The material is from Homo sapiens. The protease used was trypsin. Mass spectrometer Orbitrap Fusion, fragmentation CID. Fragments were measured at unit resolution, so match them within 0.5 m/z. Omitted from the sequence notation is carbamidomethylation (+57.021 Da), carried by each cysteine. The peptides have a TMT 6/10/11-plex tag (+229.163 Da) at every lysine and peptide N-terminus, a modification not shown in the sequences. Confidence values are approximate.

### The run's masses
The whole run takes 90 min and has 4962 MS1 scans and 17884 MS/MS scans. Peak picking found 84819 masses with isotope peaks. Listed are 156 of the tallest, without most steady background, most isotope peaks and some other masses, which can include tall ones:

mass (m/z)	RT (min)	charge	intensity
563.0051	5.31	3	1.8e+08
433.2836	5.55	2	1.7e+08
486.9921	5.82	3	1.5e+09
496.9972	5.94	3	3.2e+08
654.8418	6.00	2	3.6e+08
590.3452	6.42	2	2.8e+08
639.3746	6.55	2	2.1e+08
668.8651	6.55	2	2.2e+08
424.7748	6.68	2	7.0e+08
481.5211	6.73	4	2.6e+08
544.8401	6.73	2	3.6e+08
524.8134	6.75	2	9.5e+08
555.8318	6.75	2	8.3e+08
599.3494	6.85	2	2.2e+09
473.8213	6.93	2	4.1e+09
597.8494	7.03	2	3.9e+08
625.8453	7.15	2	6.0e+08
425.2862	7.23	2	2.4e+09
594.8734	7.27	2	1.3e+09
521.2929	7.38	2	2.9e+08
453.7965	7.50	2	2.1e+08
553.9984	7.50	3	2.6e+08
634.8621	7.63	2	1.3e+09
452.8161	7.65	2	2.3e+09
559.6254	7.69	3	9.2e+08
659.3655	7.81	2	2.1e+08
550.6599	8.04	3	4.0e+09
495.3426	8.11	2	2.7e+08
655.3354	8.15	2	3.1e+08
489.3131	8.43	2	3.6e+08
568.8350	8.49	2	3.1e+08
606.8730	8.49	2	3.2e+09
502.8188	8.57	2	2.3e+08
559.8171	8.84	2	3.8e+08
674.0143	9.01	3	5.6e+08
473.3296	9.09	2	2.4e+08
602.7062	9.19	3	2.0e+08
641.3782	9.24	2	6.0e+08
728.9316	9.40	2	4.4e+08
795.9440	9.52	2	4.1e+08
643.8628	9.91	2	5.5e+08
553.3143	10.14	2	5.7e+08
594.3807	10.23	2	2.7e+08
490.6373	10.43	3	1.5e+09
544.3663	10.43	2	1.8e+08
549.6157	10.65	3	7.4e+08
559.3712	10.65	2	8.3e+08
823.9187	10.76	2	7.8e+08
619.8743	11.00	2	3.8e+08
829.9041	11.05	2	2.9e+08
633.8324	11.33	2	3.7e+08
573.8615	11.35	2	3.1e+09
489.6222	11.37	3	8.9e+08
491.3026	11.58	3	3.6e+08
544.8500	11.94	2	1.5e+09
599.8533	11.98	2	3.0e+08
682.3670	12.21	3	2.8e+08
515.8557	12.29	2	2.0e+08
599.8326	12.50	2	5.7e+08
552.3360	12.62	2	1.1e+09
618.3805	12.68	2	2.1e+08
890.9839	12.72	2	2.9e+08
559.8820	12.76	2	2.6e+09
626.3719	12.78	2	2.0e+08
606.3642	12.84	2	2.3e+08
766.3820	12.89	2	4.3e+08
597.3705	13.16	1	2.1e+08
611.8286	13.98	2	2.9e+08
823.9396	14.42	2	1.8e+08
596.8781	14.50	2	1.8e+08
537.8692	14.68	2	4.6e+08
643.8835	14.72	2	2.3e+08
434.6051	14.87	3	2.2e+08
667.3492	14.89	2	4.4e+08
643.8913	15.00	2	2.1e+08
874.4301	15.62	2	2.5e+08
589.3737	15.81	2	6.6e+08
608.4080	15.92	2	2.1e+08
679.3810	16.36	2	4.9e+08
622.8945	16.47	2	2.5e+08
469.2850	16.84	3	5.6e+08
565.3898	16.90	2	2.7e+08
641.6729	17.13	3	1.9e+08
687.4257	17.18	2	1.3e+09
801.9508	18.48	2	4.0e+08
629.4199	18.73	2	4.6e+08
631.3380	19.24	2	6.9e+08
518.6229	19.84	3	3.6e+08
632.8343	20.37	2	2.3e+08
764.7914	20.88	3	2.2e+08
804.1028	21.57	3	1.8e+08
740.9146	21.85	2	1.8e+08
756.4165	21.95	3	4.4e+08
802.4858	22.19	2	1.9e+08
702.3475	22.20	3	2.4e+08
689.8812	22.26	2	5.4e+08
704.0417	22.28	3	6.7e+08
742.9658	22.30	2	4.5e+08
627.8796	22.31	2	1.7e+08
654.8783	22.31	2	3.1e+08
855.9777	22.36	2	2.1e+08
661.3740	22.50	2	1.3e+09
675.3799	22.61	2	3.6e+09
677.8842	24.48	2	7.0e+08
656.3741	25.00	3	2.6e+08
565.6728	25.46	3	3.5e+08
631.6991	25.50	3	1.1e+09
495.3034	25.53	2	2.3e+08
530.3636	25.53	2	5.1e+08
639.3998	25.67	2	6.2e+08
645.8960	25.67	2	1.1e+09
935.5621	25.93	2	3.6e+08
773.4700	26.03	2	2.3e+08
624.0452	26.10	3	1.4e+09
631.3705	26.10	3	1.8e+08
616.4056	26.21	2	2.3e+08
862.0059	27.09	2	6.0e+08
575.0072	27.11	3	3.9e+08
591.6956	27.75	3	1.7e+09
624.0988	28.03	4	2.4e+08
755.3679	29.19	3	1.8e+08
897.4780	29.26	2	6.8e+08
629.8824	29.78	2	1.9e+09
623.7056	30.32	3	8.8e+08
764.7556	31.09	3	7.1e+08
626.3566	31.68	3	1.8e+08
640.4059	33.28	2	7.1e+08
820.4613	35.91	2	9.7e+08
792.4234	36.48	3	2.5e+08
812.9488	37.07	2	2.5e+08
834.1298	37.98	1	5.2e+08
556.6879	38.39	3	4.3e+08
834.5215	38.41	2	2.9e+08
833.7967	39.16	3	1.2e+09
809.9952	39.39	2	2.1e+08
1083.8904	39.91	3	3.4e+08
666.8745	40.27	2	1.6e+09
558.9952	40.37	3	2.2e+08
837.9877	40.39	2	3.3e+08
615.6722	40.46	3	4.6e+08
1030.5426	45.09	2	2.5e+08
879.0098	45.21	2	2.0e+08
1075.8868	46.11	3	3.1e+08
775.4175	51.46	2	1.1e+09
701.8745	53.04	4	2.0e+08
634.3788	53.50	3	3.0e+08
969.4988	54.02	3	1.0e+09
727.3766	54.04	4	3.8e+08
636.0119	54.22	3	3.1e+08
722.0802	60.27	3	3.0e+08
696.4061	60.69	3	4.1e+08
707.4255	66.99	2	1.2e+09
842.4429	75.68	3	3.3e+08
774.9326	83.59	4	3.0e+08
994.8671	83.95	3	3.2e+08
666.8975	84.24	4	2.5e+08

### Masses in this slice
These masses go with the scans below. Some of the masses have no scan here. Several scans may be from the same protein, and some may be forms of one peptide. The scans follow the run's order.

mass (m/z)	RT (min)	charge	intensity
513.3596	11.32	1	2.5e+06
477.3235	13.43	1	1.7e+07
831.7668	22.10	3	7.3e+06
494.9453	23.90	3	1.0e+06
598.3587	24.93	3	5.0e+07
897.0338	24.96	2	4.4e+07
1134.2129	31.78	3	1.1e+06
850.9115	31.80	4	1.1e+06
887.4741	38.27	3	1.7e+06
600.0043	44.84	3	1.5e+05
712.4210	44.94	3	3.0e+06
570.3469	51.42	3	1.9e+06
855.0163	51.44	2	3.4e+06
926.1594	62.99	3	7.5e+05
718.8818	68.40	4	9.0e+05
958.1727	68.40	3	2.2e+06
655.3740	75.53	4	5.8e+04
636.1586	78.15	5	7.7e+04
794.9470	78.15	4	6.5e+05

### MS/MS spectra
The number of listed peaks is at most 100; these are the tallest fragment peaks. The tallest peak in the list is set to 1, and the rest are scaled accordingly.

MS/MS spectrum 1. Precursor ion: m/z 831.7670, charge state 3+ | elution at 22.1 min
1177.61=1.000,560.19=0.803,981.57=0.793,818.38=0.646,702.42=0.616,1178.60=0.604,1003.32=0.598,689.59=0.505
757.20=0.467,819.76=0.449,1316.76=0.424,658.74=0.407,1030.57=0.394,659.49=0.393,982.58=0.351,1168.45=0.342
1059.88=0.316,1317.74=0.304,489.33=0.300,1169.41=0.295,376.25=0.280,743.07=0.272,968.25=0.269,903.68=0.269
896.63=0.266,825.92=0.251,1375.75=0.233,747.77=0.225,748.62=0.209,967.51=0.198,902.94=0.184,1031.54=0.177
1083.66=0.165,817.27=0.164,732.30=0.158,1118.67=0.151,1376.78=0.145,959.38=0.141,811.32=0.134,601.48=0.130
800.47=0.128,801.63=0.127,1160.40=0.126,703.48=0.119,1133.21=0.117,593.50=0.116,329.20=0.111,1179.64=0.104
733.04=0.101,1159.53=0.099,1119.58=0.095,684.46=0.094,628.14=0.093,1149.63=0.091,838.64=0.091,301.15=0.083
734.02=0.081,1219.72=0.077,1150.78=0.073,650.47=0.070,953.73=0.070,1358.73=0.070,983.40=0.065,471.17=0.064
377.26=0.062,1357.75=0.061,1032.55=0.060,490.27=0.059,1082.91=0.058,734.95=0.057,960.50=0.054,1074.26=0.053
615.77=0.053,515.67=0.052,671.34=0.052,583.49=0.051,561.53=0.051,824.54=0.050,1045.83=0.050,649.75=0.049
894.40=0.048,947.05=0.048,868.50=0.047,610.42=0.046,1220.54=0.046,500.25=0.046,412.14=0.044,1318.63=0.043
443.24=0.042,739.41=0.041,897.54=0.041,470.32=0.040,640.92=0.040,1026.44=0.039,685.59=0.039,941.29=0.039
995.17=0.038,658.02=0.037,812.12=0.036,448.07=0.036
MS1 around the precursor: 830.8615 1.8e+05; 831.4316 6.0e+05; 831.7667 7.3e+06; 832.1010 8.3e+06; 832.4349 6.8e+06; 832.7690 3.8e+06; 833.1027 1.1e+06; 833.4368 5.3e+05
Assigned peaks:
ion	m/z
b1	329.20
y1	376.25
y1 13C	377.26
b2	443.24
y2	489.33
y2 13C	490.27
b3	500.25
y8++	610.42
y9++	658.74
b5-H2O or y16+++	684.46
y4	689.59
b5	702.42
b5 13C	703.48
y10++	732.30
b12++	757.20
y5-H2O	800.47
y5	818.38
parent-H2O+++	825.92
b13++	838.64
y13++	896.63
b14++	902.94
y14++	947.05
b15++	967.51
y6	981.57
y6 13C	982.58
b16++	1003.32
b8	1030.57
b8 13C	1031.54
b17++	1059.88
y7	1118.67
y7 13C	1119.58
b9	1177.61
b9 13C	1178.60
y8	1219.72
y8 13C	1220.54
y9	1316.76
y9 13C	1317.74
b11-H2O	1357.75
b11-NH3	1358.73
b11	1375.75
b11 13C	1376.78
Peptide: VNGTTPCAFPTHYEEALK
Reliability: confident
Protein: Melanoma-associated antigen B2 (MAGEB2, O15479)

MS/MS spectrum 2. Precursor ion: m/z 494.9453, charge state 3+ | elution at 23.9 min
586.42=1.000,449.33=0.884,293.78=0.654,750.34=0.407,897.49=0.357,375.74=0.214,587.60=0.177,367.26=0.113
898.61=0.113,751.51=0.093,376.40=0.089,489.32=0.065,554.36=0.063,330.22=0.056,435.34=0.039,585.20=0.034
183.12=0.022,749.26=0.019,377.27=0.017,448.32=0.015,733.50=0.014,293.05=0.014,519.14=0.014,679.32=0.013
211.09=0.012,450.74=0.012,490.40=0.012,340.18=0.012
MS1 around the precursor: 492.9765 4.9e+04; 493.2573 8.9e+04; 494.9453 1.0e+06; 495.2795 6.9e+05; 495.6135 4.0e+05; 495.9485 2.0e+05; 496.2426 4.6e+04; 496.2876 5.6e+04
Assigned peaks:
ion	m/z
y3++	293.78
y4++	367.26
b5++	375.74
y1	376.40
y1 13C	377.27
b6++	449.33
b8++	554.36
y3	586.42
y3 13C	587.60
b4	679.32
y4	733.50
b5	750.34
b5 13C	751.51
b6	897.49
b6 13C	898.61
Peptide: SAMCAFPIK
Reliability: confident
Protein: Hepatocyte growth factor receptor (MET, P08581)

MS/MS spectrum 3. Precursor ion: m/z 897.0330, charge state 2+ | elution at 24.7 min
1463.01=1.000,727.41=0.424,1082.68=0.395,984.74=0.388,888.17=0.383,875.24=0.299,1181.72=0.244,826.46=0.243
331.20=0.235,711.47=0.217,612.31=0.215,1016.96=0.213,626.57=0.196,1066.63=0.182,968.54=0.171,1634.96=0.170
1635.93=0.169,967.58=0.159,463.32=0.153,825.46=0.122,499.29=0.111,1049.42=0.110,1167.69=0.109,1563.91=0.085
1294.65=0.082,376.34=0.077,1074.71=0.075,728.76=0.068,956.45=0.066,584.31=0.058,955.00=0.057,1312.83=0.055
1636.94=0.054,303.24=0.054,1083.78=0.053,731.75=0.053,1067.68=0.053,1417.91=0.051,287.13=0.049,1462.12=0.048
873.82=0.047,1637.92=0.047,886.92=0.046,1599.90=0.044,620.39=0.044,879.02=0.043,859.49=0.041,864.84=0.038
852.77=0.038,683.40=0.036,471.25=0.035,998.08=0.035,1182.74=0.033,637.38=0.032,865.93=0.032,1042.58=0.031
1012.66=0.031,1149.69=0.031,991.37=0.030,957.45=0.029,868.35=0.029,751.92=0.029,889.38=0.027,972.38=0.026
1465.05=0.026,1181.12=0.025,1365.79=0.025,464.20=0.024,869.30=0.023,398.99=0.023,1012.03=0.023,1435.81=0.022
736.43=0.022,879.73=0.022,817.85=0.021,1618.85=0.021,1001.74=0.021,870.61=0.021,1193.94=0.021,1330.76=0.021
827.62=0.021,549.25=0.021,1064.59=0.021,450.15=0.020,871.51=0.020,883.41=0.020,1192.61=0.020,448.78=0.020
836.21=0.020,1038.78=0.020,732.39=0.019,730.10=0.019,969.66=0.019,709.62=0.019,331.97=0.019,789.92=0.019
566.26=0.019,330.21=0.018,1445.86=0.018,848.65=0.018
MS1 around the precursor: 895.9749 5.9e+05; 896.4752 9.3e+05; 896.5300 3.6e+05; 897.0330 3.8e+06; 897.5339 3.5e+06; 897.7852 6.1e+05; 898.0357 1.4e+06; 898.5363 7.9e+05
Assigned peaks:
ion	m/z
a1	303.24
b1	331.20
y1	376.34
y2	463.32
y2 13C	464.20
a3	471.25
b3	499.29
a4	584.31
b4	612.31
y3	626.57
b5	711.47
y4	727.41
b6	825.46
y5	826.46
y5 13C	827.62
parent-H2O++	888.17
b8	967.58
y7	968.54
y7 13C	969.66
y8-H2O	1064.59
b9	1066.63
b9 13C	1067.68
y8	1082.68
y8 13C	1083.78
b10-H2O	1149.69
b10	1167.69
y9	1181.72
y9 13C	1182.74
y10	1294.65
b11-H2O	1312.83
b11	1330.76
y11	1365.79
b12	1417.91
y12-NH3	1445.86
y12	1463.01
Peptide: TPALVNAAVTYSK
Reliability: confident
Protein: ATP synthase F(0) complex subunit g, mitochondrial (ATP5MG, O75964)

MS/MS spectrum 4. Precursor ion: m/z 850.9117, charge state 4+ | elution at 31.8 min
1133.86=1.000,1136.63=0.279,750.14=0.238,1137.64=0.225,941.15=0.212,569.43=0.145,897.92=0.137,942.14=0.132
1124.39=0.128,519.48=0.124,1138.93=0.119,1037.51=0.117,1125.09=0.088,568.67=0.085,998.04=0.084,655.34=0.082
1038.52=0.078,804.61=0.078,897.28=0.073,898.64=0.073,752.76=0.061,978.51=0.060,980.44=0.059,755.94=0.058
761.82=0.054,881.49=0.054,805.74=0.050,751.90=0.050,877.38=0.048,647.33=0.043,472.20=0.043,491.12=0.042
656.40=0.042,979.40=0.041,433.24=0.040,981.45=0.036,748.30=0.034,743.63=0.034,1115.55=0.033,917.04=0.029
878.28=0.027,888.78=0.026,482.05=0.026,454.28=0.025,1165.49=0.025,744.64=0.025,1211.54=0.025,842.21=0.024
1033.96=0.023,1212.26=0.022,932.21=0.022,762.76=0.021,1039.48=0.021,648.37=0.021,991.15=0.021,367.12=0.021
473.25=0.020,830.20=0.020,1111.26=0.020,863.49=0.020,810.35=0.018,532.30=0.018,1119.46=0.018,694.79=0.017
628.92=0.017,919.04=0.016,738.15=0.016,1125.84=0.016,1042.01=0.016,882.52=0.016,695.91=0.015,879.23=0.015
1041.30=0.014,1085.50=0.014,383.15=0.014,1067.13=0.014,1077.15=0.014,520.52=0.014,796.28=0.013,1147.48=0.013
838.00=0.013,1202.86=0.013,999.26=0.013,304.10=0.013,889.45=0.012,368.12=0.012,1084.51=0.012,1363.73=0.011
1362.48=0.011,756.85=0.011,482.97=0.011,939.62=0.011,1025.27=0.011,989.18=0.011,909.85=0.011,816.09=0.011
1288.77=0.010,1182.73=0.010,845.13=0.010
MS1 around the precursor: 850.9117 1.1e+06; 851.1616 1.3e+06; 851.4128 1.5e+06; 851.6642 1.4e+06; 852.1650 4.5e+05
Assigned peaks:
ion	m/z
y3	433.24
b9++	519.48
y5	647.33
y5 13C	648.37
b5	655.34
b5 13C	656.40
y6	748.30
y13++	761.82
b15++	804.61
y7	877.38
y7 13C	878.28
b7	881.49
b7 13C	882.52
y17++	941.15
y8	978.51
y8 13C	979.40
b8	980.44
b8 13C	981.45
b9	1037.51
b9 13C	1038.52
y21-H2O++ or y21-NH3++	1124.39
b10	1136.63
b10 13C	1137.64
b23++	1212.26
Peptide: PGAAEPEVGVPSSLSPSSPSSSWTETDVEER
Reliability: confident
Protein: 2',5'-phosphodiesterase 12 (PDE12, Q6L8Q7)

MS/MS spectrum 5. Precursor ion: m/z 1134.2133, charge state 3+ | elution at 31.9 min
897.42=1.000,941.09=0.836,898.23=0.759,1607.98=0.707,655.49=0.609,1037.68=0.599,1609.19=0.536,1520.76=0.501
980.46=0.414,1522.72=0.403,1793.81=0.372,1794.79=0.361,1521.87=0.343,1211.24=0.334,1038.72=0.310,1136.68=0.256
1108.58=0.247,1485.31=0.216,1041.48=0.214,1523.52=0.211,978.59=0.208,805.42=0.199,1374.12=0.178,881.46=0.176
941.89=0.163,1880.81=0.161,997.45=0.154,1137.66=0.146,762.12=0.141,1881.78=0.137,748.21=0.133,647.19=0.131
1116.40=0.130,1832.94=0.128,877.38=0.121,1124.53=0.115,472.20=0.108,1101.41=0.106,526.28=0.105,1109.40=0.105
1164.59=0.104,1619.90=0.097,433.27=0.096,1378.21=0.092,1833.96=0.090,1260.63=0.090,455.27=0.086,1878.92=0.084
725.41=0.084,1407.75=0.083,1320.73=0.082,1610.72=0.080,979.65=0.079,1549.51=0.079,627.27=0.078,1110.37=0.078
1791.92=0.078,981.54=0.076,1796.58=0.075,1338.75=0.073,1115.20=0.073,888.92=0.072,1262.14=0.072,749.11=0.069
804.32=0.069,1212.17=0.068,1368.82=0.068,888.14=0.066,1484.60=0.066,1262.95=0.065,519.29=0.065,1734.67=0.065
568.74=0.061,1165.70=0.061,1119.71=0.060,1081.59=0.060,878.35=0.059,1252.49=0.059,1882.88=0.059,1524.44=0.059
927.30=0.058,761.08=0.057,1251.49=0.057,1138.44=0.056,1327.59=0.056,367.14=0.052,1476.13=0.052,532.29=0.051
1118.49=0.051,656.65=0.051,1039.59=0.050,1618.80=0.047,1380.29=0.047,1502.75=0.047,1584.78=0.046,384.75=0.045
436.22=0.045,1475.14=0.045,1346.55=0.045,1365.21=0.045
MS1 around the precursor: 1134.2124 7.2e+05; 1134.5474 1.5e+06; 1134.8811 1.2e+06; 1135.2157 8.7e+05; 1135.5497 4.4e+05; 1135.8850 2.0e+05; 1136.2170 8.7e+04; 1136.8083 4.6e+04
The same neutral mass as scan 4, in a different charge state and at about the same time. The peaks in common include that scan's b10, y3, y5, y6, y7, y8, y13++ and y17++.
Assigned peaks:
ion	m/z
y3	433.27
b3	455.27
b4	526.28
y4	532.29
y5	647.19
b5	655.49
b5 13C	656.65
y6	748.21
y6 13C	749.11
y13++	762.12
y14++	805.42
y7	877.38
y7 13C	878.35
b7	881.46
y16++	897.42
y17++	941.09
y8	978.59
b8	980.46
b8 13C	981.54
y18++	997.45
b9	1037.68
b9 13C	1038.72
a10	1108.58
b10	1136.68
b10 13C	1137.66
y9	1164.59
y9 13C	1165.70
y23++	1211.24
y24++	1260.63
b12	1320.73
y11	1338.75
b26-H2O++	1368.82
y26++	1374.12
b13	1407.75
b14	1520.76
b14 13C	1521.87
y13	1522.72
b29++	1549.51
b15	1607.98
b17	1791.92
y16	1793.81
y16 13C	1794.79
b18	1878.92
y17	1880.81
y17 13C	1881.78
Peptide: PGAAEPEVGVPSSLSPSSPSSSWTETDVEER
Reliability: confident
Protein: 2',5'-phosphodiesterase 12 (PDE12, Q6L8Q7)

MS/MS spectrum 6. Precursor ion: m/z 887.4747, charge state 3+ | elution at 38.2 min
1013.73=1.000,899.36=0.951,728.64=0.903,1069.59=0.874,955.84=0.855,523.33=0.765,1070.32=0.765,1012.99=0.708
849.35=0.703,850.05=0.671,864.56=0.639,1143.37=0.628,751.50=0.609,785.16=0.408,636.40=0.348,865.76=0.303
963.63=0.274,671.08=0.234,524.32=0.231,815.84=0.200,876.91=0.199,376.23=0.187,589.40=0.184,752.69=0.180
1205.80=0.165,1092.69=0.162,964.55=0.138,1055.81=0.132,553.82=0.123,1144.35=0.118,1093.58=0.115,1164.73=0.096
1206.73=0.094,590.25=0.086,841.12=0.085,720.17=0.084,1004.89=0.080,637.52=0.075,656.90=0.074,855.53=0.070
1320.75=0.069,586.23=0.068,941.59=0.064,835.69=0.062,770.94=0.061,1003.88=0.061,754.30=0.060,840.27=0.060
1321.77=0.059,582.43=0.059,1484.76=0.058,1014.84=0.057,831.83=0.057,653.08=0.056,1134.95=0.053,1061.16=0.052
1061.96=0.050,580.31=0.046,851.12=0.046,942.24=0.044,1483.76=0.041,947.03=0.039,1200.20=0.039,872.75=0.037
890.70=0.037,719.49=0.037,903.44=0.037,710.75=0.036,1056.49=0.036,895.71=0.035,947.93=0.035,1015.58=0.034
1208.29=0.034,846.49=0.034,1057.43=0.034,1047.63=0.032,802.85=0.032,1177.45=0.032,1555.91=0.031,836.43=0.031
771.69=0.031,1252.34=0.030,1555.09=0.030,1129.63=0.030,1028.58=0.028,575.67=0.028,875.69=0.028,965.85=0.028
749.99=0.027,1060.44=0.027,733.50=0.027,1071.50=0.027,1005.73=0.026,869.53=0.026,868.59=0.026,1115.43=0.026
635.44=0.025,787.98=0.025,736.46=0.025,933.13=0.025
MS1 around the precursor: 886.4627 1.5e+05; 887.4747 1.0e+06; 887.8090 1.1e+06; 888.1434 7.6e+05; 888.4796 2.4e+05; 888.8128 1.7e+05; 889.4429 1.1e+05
Assigned peaks:
ion	m/z
y1	376.23
y2	523.33
y2 13C	524.32
b8++	553.82
b3	582.43
b9++	589.40
b4-H2O	635.44
y3	636.40
y3 13C	637.52
b10++	671.08
b11++	728.64
b5-H2O	736.46
y4	751.50
y4 13C	752.69
b12++	785.16
b13++	849.35
b6	855.53
y5	864.56
y5 13C	865.76
b14++	899.36
b15++	955.84
y6	963.63
y15++	1004.89
b16++	1012.99
b17++	1069.59
y7	1092.69
y7 13C	1093.58
b18++	1143.37
y8	1205.80
y8 13C	1206.73
y9	1320.75
y9 13C	1321.77
y10	1483.76
Peptide: NTHATTHNAYDLEVIDIFK
Reliability: confident
Protein: Poly [ADP-ribose] polymerase 1 (PARP1, P09874)

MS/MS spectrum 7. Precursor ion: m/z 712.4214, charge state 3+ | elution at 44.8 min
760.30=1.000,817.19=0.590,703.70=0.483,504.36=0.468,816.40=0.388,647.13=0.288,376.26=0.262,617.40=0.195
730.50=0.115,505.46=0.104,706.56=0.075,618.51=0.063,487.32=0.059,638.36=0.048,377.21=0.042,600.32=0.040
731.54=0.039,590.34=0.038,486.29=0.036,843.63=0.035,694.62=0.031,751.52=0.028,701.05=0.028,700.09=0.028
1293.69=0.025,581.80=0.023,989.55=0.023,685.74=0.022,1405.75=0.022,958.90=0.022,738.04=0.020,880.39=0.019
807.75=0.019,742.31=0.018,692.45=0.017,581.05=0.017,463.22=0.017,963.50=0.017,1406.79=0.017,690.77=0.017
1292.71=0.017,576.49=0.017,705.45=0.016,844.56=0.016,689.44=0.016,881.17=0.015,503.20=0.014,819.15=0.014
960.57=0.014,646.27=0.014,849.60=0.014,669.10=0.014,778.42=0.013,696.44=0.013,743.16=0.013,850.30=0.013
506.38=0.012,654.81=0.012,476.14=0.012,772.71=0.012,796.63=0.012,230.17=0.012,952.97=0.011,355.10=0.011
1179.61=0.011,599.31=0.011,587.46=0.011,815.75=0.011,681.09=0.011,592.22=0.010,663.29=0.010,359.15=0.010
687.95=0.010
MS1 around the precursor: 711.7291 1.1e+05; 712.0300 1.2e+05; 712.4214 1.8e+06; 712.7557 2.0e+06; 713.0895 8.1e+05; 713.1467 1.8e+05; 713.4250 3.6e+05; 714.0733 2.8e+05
Assigned peaks:
ion	m/z
y1	376.26
y1 13C	377.21
y2-H2O	486.29
y2-NH3	487.32
y2	504.36
y2 13C	505.46
b9++	590.34
y3-NH3	600.32
y3	617.40
y3 13C	618.51
b10++	647.13
b11-H2O++	694.62
b11++	703.70
parent-H2O+++	706.56
y4	730.50
y4 13C	731.54
b12++	760.30
b13++	816.40
y5	843.63
y5 13C	844.56
b9	1179.61
b10	1292.71
b11	1405.75
b11 13C	1406.79
Peptide: VFSSQGQSELILLQK
Reliability: confident
Protein: eIF5-mimic protein 1 (BZW2, Q9Y6E2)

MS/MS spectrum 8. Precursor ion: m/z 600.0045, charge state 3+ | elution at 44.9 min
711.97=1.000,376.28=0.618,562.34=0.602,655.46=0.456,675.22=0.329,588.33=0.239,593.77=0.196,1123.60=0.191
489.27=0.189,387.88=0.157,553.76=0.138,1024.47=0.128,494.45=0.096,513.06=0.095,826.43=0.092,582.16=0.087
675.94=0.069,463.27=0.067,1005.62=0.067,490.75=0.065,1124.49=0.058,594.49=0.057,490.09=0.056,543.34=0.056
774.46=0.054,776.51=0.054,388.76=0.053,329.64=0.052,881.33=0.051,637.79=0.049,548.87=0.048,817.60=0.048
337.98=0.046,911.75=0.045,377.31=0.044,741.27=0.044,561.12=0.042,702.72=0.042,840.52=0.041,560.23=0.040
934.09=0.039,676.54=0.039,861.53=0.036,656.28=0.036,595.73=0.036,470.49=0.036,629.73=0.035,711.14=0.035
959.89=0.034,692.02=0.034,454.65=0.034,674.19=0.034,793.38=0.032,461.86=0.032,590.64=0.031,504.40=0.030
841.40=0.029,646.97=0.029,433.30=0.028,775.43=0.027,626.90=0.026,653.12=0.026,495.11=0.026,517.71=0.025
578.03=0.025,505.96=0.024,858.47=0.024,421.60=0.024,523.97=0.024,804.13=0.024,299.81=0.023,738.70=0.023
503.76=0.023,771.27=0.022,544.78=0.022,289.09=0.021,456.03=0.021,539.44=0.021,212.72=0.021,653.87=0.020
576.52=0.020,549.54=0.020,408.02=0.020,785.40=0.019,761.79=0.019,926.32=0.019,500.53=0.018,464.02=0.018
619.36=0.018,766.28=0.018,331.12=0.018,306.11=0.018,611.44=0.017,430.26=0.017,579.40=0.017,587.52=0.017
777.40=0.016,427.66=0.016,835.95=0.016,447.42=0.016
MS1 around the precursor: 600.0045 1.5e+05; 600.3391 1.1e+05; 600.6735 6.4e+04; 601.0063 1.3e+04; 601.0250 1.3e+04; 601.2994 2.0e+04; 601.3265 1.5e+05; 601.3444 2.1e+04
Assigned peaks:
ion	m/z
y1	376.28
y1 13C	377.31
y4++	387.88
y2	489.27
y2 13C	490.09
b7++	513.06
b8-H2O++ or b8-NH3++	553.76
b8++	562.34
b9++	655.46
y3	675.22
b10++	711.97
y4	774.46
y4 13C	775.43
b7	1024.47
b8	1123.60
b8 13C	1124.49
Peptide: MNYSDAIVWLK
Reliability: leaning
Protein: Asparagine--tRNA ligase, cytoplasmic (NARS1, O43776), if the peptide is right

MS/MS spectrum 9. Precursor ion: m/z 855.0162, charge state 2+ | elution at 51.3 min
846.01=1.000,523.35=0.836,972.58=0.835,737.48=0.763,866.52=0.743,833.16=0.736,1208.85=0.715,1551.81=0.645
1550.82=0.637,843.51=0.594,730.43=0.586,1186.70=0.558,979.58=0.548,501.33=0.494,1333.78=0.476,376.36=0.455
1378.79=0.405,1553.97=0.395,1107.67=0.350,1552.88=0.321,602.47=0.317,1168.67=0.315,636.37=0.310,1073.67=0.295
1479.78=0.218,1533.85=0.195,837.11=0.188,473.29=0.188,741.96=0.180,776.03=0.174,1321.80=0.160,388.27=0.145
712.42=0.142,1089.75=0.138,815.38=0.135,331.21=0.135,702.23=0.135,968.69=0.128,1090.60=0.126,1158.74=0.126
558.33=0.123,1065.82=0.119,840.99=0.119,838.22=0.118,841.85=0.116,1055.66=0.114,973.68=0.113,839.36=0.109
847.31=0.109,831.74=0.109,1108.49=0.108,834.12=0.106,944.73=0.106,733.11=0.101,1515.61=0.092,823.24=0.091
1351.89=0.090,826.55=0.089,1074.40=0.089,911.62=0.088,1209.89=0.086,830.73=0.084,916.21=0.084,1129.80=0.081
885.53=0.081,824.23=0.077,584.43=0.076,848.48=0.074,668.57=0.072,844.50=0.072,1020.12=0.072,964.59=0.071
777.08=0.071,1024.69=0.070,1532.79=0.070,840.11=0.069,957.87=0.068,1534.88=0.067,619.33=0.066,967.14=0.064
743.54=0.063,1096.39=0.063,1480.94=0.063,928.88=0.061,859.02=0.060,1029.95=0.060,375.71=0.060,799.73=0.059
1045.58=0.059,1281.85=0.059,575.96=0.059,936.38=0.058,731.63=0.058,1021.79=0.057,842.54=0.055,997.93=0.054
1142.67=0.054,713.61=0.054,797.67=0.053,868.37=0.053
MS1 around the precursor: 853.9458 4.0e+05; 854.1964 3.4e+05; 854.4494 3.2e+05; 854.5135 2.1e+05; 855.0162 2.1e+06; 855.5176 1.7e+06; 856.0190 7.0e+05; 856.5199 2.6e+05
Assigned peaks:
ion	m/z
b1	331.21
y1	376.36
b2	388.27
a3	473.29
b3	501.33
y2	523.35
b4-H2O	584.43
b4	602.47
y3-NH3	619.33
y3	636.37
b5-H2O	712.42
b5-H2O 13C	713.61
b5	730.43
y4	737.48
b6-NH3	826.55
b6	843.51
b6 13C	844.50
parent-H2O++	846.01
y5	866.52
b7	972.58
b7 13C	973.68
y6	979.58
a8	1045.58
b8-H2O	1055.66
b8	1073.67
y7-H2O	1089.75
y7	1107.67
y7 13C	1108.49
a9	1158.74
b9-H2O	1168.67
b9	1186.70
y8	1208.85
y8 13C	1209.89
y9	1321.80
b10	1333.78
y10	1378.79
Peptide: TGLTQIETLFK
Reliability: confident
Protein: Creatine kinase B-type (CKB, P12277)

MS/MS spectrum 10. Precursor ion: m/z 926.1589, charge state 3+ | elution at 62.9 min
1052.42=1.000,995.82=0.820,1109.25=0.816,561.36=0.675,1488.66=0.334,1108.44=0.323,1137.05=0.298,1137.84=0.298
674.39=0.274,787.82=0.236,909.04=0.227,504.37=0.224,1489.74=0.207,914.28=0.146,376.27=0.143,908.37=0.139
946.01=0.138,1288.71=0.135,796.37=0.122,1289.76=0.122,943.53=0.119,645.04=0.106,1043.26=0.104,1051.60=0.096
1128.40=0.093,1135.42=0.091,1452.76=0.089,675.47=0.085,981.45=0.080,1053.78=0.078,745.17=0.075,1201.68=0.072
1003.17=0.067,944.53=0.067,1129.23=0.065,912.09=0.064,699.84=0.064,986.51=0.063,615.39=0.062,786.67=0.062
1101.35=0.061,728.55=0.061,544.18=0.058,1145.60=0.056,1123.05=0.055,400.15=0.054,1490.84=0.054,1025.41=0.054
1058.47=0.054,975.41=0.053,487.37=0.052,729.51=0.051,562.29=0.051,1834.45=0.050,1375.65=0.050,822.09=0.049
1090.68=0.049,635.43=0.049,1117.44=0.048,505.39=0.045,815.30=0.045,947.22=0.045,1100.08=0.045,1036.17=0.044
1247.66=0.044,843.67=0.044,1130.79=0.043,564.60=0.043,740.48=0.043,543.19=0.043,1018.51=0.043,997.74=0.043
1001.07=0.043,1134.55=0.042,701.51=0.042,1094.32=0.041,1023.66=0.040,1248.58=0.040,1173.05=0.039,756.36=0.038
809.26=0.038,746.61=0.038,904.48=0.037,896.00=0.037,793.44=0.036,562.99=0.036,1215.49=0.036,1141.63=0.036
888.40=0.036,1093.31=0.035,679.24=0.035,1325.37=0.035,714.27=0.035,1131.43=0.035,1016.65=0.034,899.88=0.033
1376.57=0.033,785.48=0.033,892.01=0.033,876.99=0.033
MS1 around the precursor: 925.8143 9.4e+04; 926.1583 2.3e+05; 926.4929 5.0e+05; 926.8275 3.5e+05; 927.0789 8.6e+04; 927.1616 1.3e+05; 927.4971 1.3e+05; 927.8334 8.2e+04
Assigned peaks:
ion	m/z
y1	376.27
y2	504.37
y2 13C	505.39
y3	561.36
y3 13C	562.29
b3	635.43
y10++	645.04
y4	674.39
y4 13C	675.47
y11++	701.51
b12++	793.44
b14-H2O++	908.37
y7	943.53
y7 13C	944.53
b15++	946.01
b7	981.45
b16++	995.82
y17++	1043.26
b17++	1052.42
y8	1090.68
b18++	1108.44
b8 or b19-H2O++	1128.40
b19++	1137.05
b9	1215.49
y10	1288.71
y10 13C	1289.76
b10	1375.65
b10 13C	1376.57
b11	1488.66
b11 13C	1489.74
Peptide: IYEGSSDFSCLPTFGVIIGQK
Reliability: confident
Protein: Peroxisomal multifunctional enzyme type 2 (HSD17B4, P51659)

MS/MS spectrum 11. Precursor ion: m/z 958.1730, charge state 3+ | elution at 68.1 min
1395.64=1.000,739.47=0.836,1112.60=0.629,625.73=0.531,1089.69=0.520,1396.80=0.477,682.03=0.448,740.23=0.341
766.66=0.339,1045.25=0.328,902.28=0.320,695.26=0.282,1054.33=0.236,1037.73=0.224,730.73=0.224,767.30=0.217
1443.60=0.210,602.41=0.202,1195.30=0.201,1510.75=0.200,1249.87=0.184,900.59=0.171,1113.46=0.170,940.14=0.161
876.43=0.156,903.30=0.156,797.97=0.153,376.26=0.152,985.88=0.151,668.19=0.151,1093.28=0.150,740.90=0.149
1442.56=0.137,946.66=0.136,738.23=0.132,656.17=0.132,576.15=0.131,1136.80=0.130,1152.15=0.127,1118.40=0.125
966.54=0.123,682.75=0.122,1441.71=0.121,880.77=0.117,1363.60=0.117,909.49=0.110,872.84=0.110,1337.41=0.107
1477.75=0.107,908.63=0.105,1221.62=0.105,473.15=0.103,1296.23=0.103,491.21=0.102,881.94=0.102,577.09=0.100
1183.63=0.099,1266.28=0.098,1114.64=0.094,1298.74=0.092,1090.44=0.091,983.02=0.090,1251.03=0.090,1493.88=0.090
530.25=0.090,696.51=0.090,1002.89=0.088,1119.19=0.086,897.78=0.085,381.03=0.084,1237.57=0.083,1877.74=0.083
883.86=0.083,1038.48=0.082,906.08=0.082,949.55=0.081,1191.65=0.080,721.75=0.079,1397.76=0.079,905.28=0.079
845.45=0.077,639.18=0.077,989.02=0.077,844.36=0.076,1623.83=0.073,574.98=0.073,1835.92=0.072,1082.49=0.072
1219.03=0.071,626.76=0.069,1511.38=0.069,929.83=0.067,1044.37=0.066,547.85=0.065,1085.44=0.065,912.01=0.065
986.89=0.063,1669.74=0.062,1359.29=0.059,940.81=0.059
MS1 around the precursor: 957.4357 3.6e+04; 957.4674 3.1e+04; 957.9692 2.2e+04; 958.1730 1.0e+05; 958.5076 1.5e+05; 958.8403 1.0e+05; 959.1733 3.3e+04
Assigned peaks:
ion	m/z
y1	376.26
y2	491.21
b4	602.41
y15+++ or b9++	625.73
b10++	682.03
y4	695.26
b11++	739.47
y5	766.66
y21+++	844.36
b6	902.28
b6 13C	903.30
b14-H2O++	909.49
y7-NH3	949.55
y7	966.54
y8	1037.73
b17-H2O++	1045.25
b17++	1054.33
b18++	1089.69
b8	1112.60
b8 13C	1113.46
b19++	1118.40
b20++	1191.65
y10	1298.74
y11	1395.64
y11 13C	1396.80
b11	1477.75
y12	1510.75
y13	1623.83
b14	1835.92
Peptide: LSGDWNPLHIDPNFASLAGFDK
Reliability: confident
Protein: Peroxisomal multifunctional enzyme type 2 (HSD17B4, P51659)

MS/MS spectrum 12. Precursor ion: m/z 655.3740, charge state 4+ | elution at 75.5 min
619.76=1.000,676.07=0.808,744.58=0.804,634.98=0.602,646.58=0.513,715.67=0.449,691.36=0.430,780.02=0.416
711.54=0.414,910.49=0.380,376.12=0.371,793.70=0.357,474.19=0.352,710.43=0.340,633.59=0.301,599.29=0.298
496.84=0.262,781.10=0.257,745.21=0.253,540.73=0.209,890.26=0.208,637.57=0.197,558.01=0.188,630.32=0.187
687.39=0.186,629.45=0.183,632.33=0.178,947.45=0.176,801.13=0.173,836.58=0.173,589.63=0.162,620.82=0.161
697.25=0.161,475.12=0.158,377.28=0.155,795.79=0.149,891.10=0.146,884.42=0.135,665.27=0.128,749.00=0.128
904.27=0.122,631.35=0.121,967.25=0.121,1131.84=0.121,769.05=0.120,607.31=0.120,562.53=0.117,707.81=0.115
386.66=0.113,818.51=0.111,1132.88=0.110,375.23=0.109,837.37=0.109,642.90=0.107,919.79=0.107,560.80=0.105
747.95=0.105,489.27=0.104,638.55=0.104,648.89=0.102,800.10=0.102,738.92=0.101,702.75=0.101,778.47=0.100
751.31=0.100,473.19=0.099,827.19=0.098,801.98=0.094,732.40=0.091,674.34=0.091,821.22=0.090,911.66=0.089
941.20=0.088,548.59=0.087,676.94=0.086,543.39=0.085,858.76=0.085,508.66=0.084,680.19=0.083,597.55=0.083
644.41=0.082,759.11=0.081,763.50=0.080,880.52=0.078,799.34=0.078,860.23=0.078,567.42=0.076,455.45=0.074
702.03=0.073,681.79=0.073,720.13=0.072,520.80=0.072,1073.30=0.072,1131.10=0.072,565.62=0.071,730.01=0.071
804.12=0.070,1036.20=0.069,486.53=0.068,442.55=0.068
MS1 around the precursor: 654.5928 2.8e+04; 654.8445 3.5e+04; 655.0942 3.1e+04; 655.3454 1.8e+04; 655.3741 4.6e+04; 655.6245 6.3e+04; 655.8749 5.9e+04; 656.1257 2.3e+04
Assigned peaks:
ion	m/z
y1	376.12
y9++	619.76
b9++	634.98
y10++	676.07
b4	687.39
b10++	691.36
y4	697.25
y11++	744.58
b11++	747.95
y12++	780.02
y13++	836.58
y14++	910.49
b6	947.45
Peptide: SLQELFLAHILSPWGAEVK + a sodium ion in place of a proton (+21.982 Da) (site open)
Reliability: fairly confident
Protein: Poly [ADP-ribose] polymerase 1 (PARP1, P09874)

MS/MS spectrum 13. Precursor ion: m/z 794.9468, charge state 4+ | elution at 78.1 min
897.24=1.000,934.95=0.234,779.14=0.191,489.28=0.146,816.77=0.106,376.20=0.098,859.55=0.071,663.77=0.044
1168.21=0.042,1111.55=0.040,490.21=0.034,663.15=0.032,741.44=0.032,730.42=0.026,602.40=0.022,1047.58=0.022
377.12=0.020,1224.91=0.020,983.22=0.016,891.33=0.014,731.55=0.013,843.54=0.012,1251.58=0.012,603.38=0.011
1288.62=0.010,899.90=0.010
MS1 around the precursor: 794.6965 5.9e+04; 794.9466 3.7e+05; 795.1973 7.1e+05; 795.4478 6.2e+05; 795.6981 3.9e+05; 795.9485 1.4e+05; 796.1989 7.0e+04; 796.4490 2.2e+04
Assigned peaks:
ion	m/z
y1	376.20
y1 13C	377.12
y2	489.28
b2	490.21
y3	602.40
y3 13C	603.38
y4	730.42
y4 13C	731.55
y5	843.54
Peptide: MEYEWKPDEQGLQQILQLLK
Reliability: fairly confident
Protein: Transportin-1 (TNPO1, Q92973)

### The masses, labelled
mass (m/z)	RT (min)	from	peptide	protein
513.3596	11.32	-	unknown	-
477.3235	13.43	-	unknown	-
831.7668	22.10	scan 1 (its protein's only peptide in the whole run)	VNGTTPCAFPTHYEEALK	MAGEB2 (rests on one peptide)
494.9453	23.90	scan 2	SAMCAFPIK	MET
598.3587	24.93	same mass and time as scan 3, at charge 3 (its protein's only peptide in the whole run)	TPALVNAAVTYSK	ATP5MG (rests on one peptide)
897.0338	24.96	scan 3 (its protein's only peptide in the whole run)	TPALVNAAVTYSK	ATP5MG (rests on one peptide)
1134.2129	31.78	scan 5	PGAAEPEVGVPSSLSPSSPSSSWTETDVEER	PDE12
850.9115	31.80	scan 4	PGAAEPEVGVPSSLSPSSPSSSWTETDVEER	PDE12
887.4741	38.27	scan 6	NTHATTHNAYDLEVIDIFK	PARP1
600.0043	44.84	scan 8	MNYSDAIVWLK (uncertain)	NARS1, if the peptide is right
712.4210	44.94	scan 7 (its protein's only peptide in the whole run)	VFSSQGQSELILLQK	BZW2 (rests on one peptide)
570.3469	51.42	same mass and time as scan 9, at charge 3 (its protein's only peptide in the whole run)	TGLTQIETLFK	CKB (rests on one peptide)
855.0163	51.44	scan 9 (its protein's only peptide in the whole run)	TGLTQIETLFK	CKB (rests on one peptide)
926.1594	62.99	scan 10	IYEGSSDFSCLPTFGVIIGQK	HSD17B4
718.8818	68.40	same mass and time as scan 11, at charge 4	LSGDWNPLHIDPNFASLAGFDK	HSD17B4
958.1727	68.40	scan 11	LSGDWNPLHIDPNFASLAGFDK	HSD17B4
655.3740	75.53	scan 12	SLQELFLAHILSPWGAEVK and a sodium ion in place of a proton (+21.982 Da), position not fixed by the fragments	PARP1
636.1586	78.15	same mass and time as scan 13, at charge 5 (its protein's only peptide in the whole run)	MEYEWKPDEQGLQQILQLLK	TNPO1 (rests on one peptide)
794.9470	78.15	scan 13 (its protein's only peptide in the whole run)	MEYEWKPDEQGLQQILQLLK	TNPO1 (rests on one peptide)

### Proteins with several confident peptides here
- Scans 6 and 12: 2 peptides of Poly [ADP-ribose] polymerase 1 (PARP1, P09874). These scans cover residues 468-486 and 820-838 of its 1014 residues.
- Scans 10 and 11: 2 peptides of Peroxisomal multifunctional enzyme type 2 (HSD17B4, P51659). These scans cover residues 364-384 and 507-528 of its 736 residues.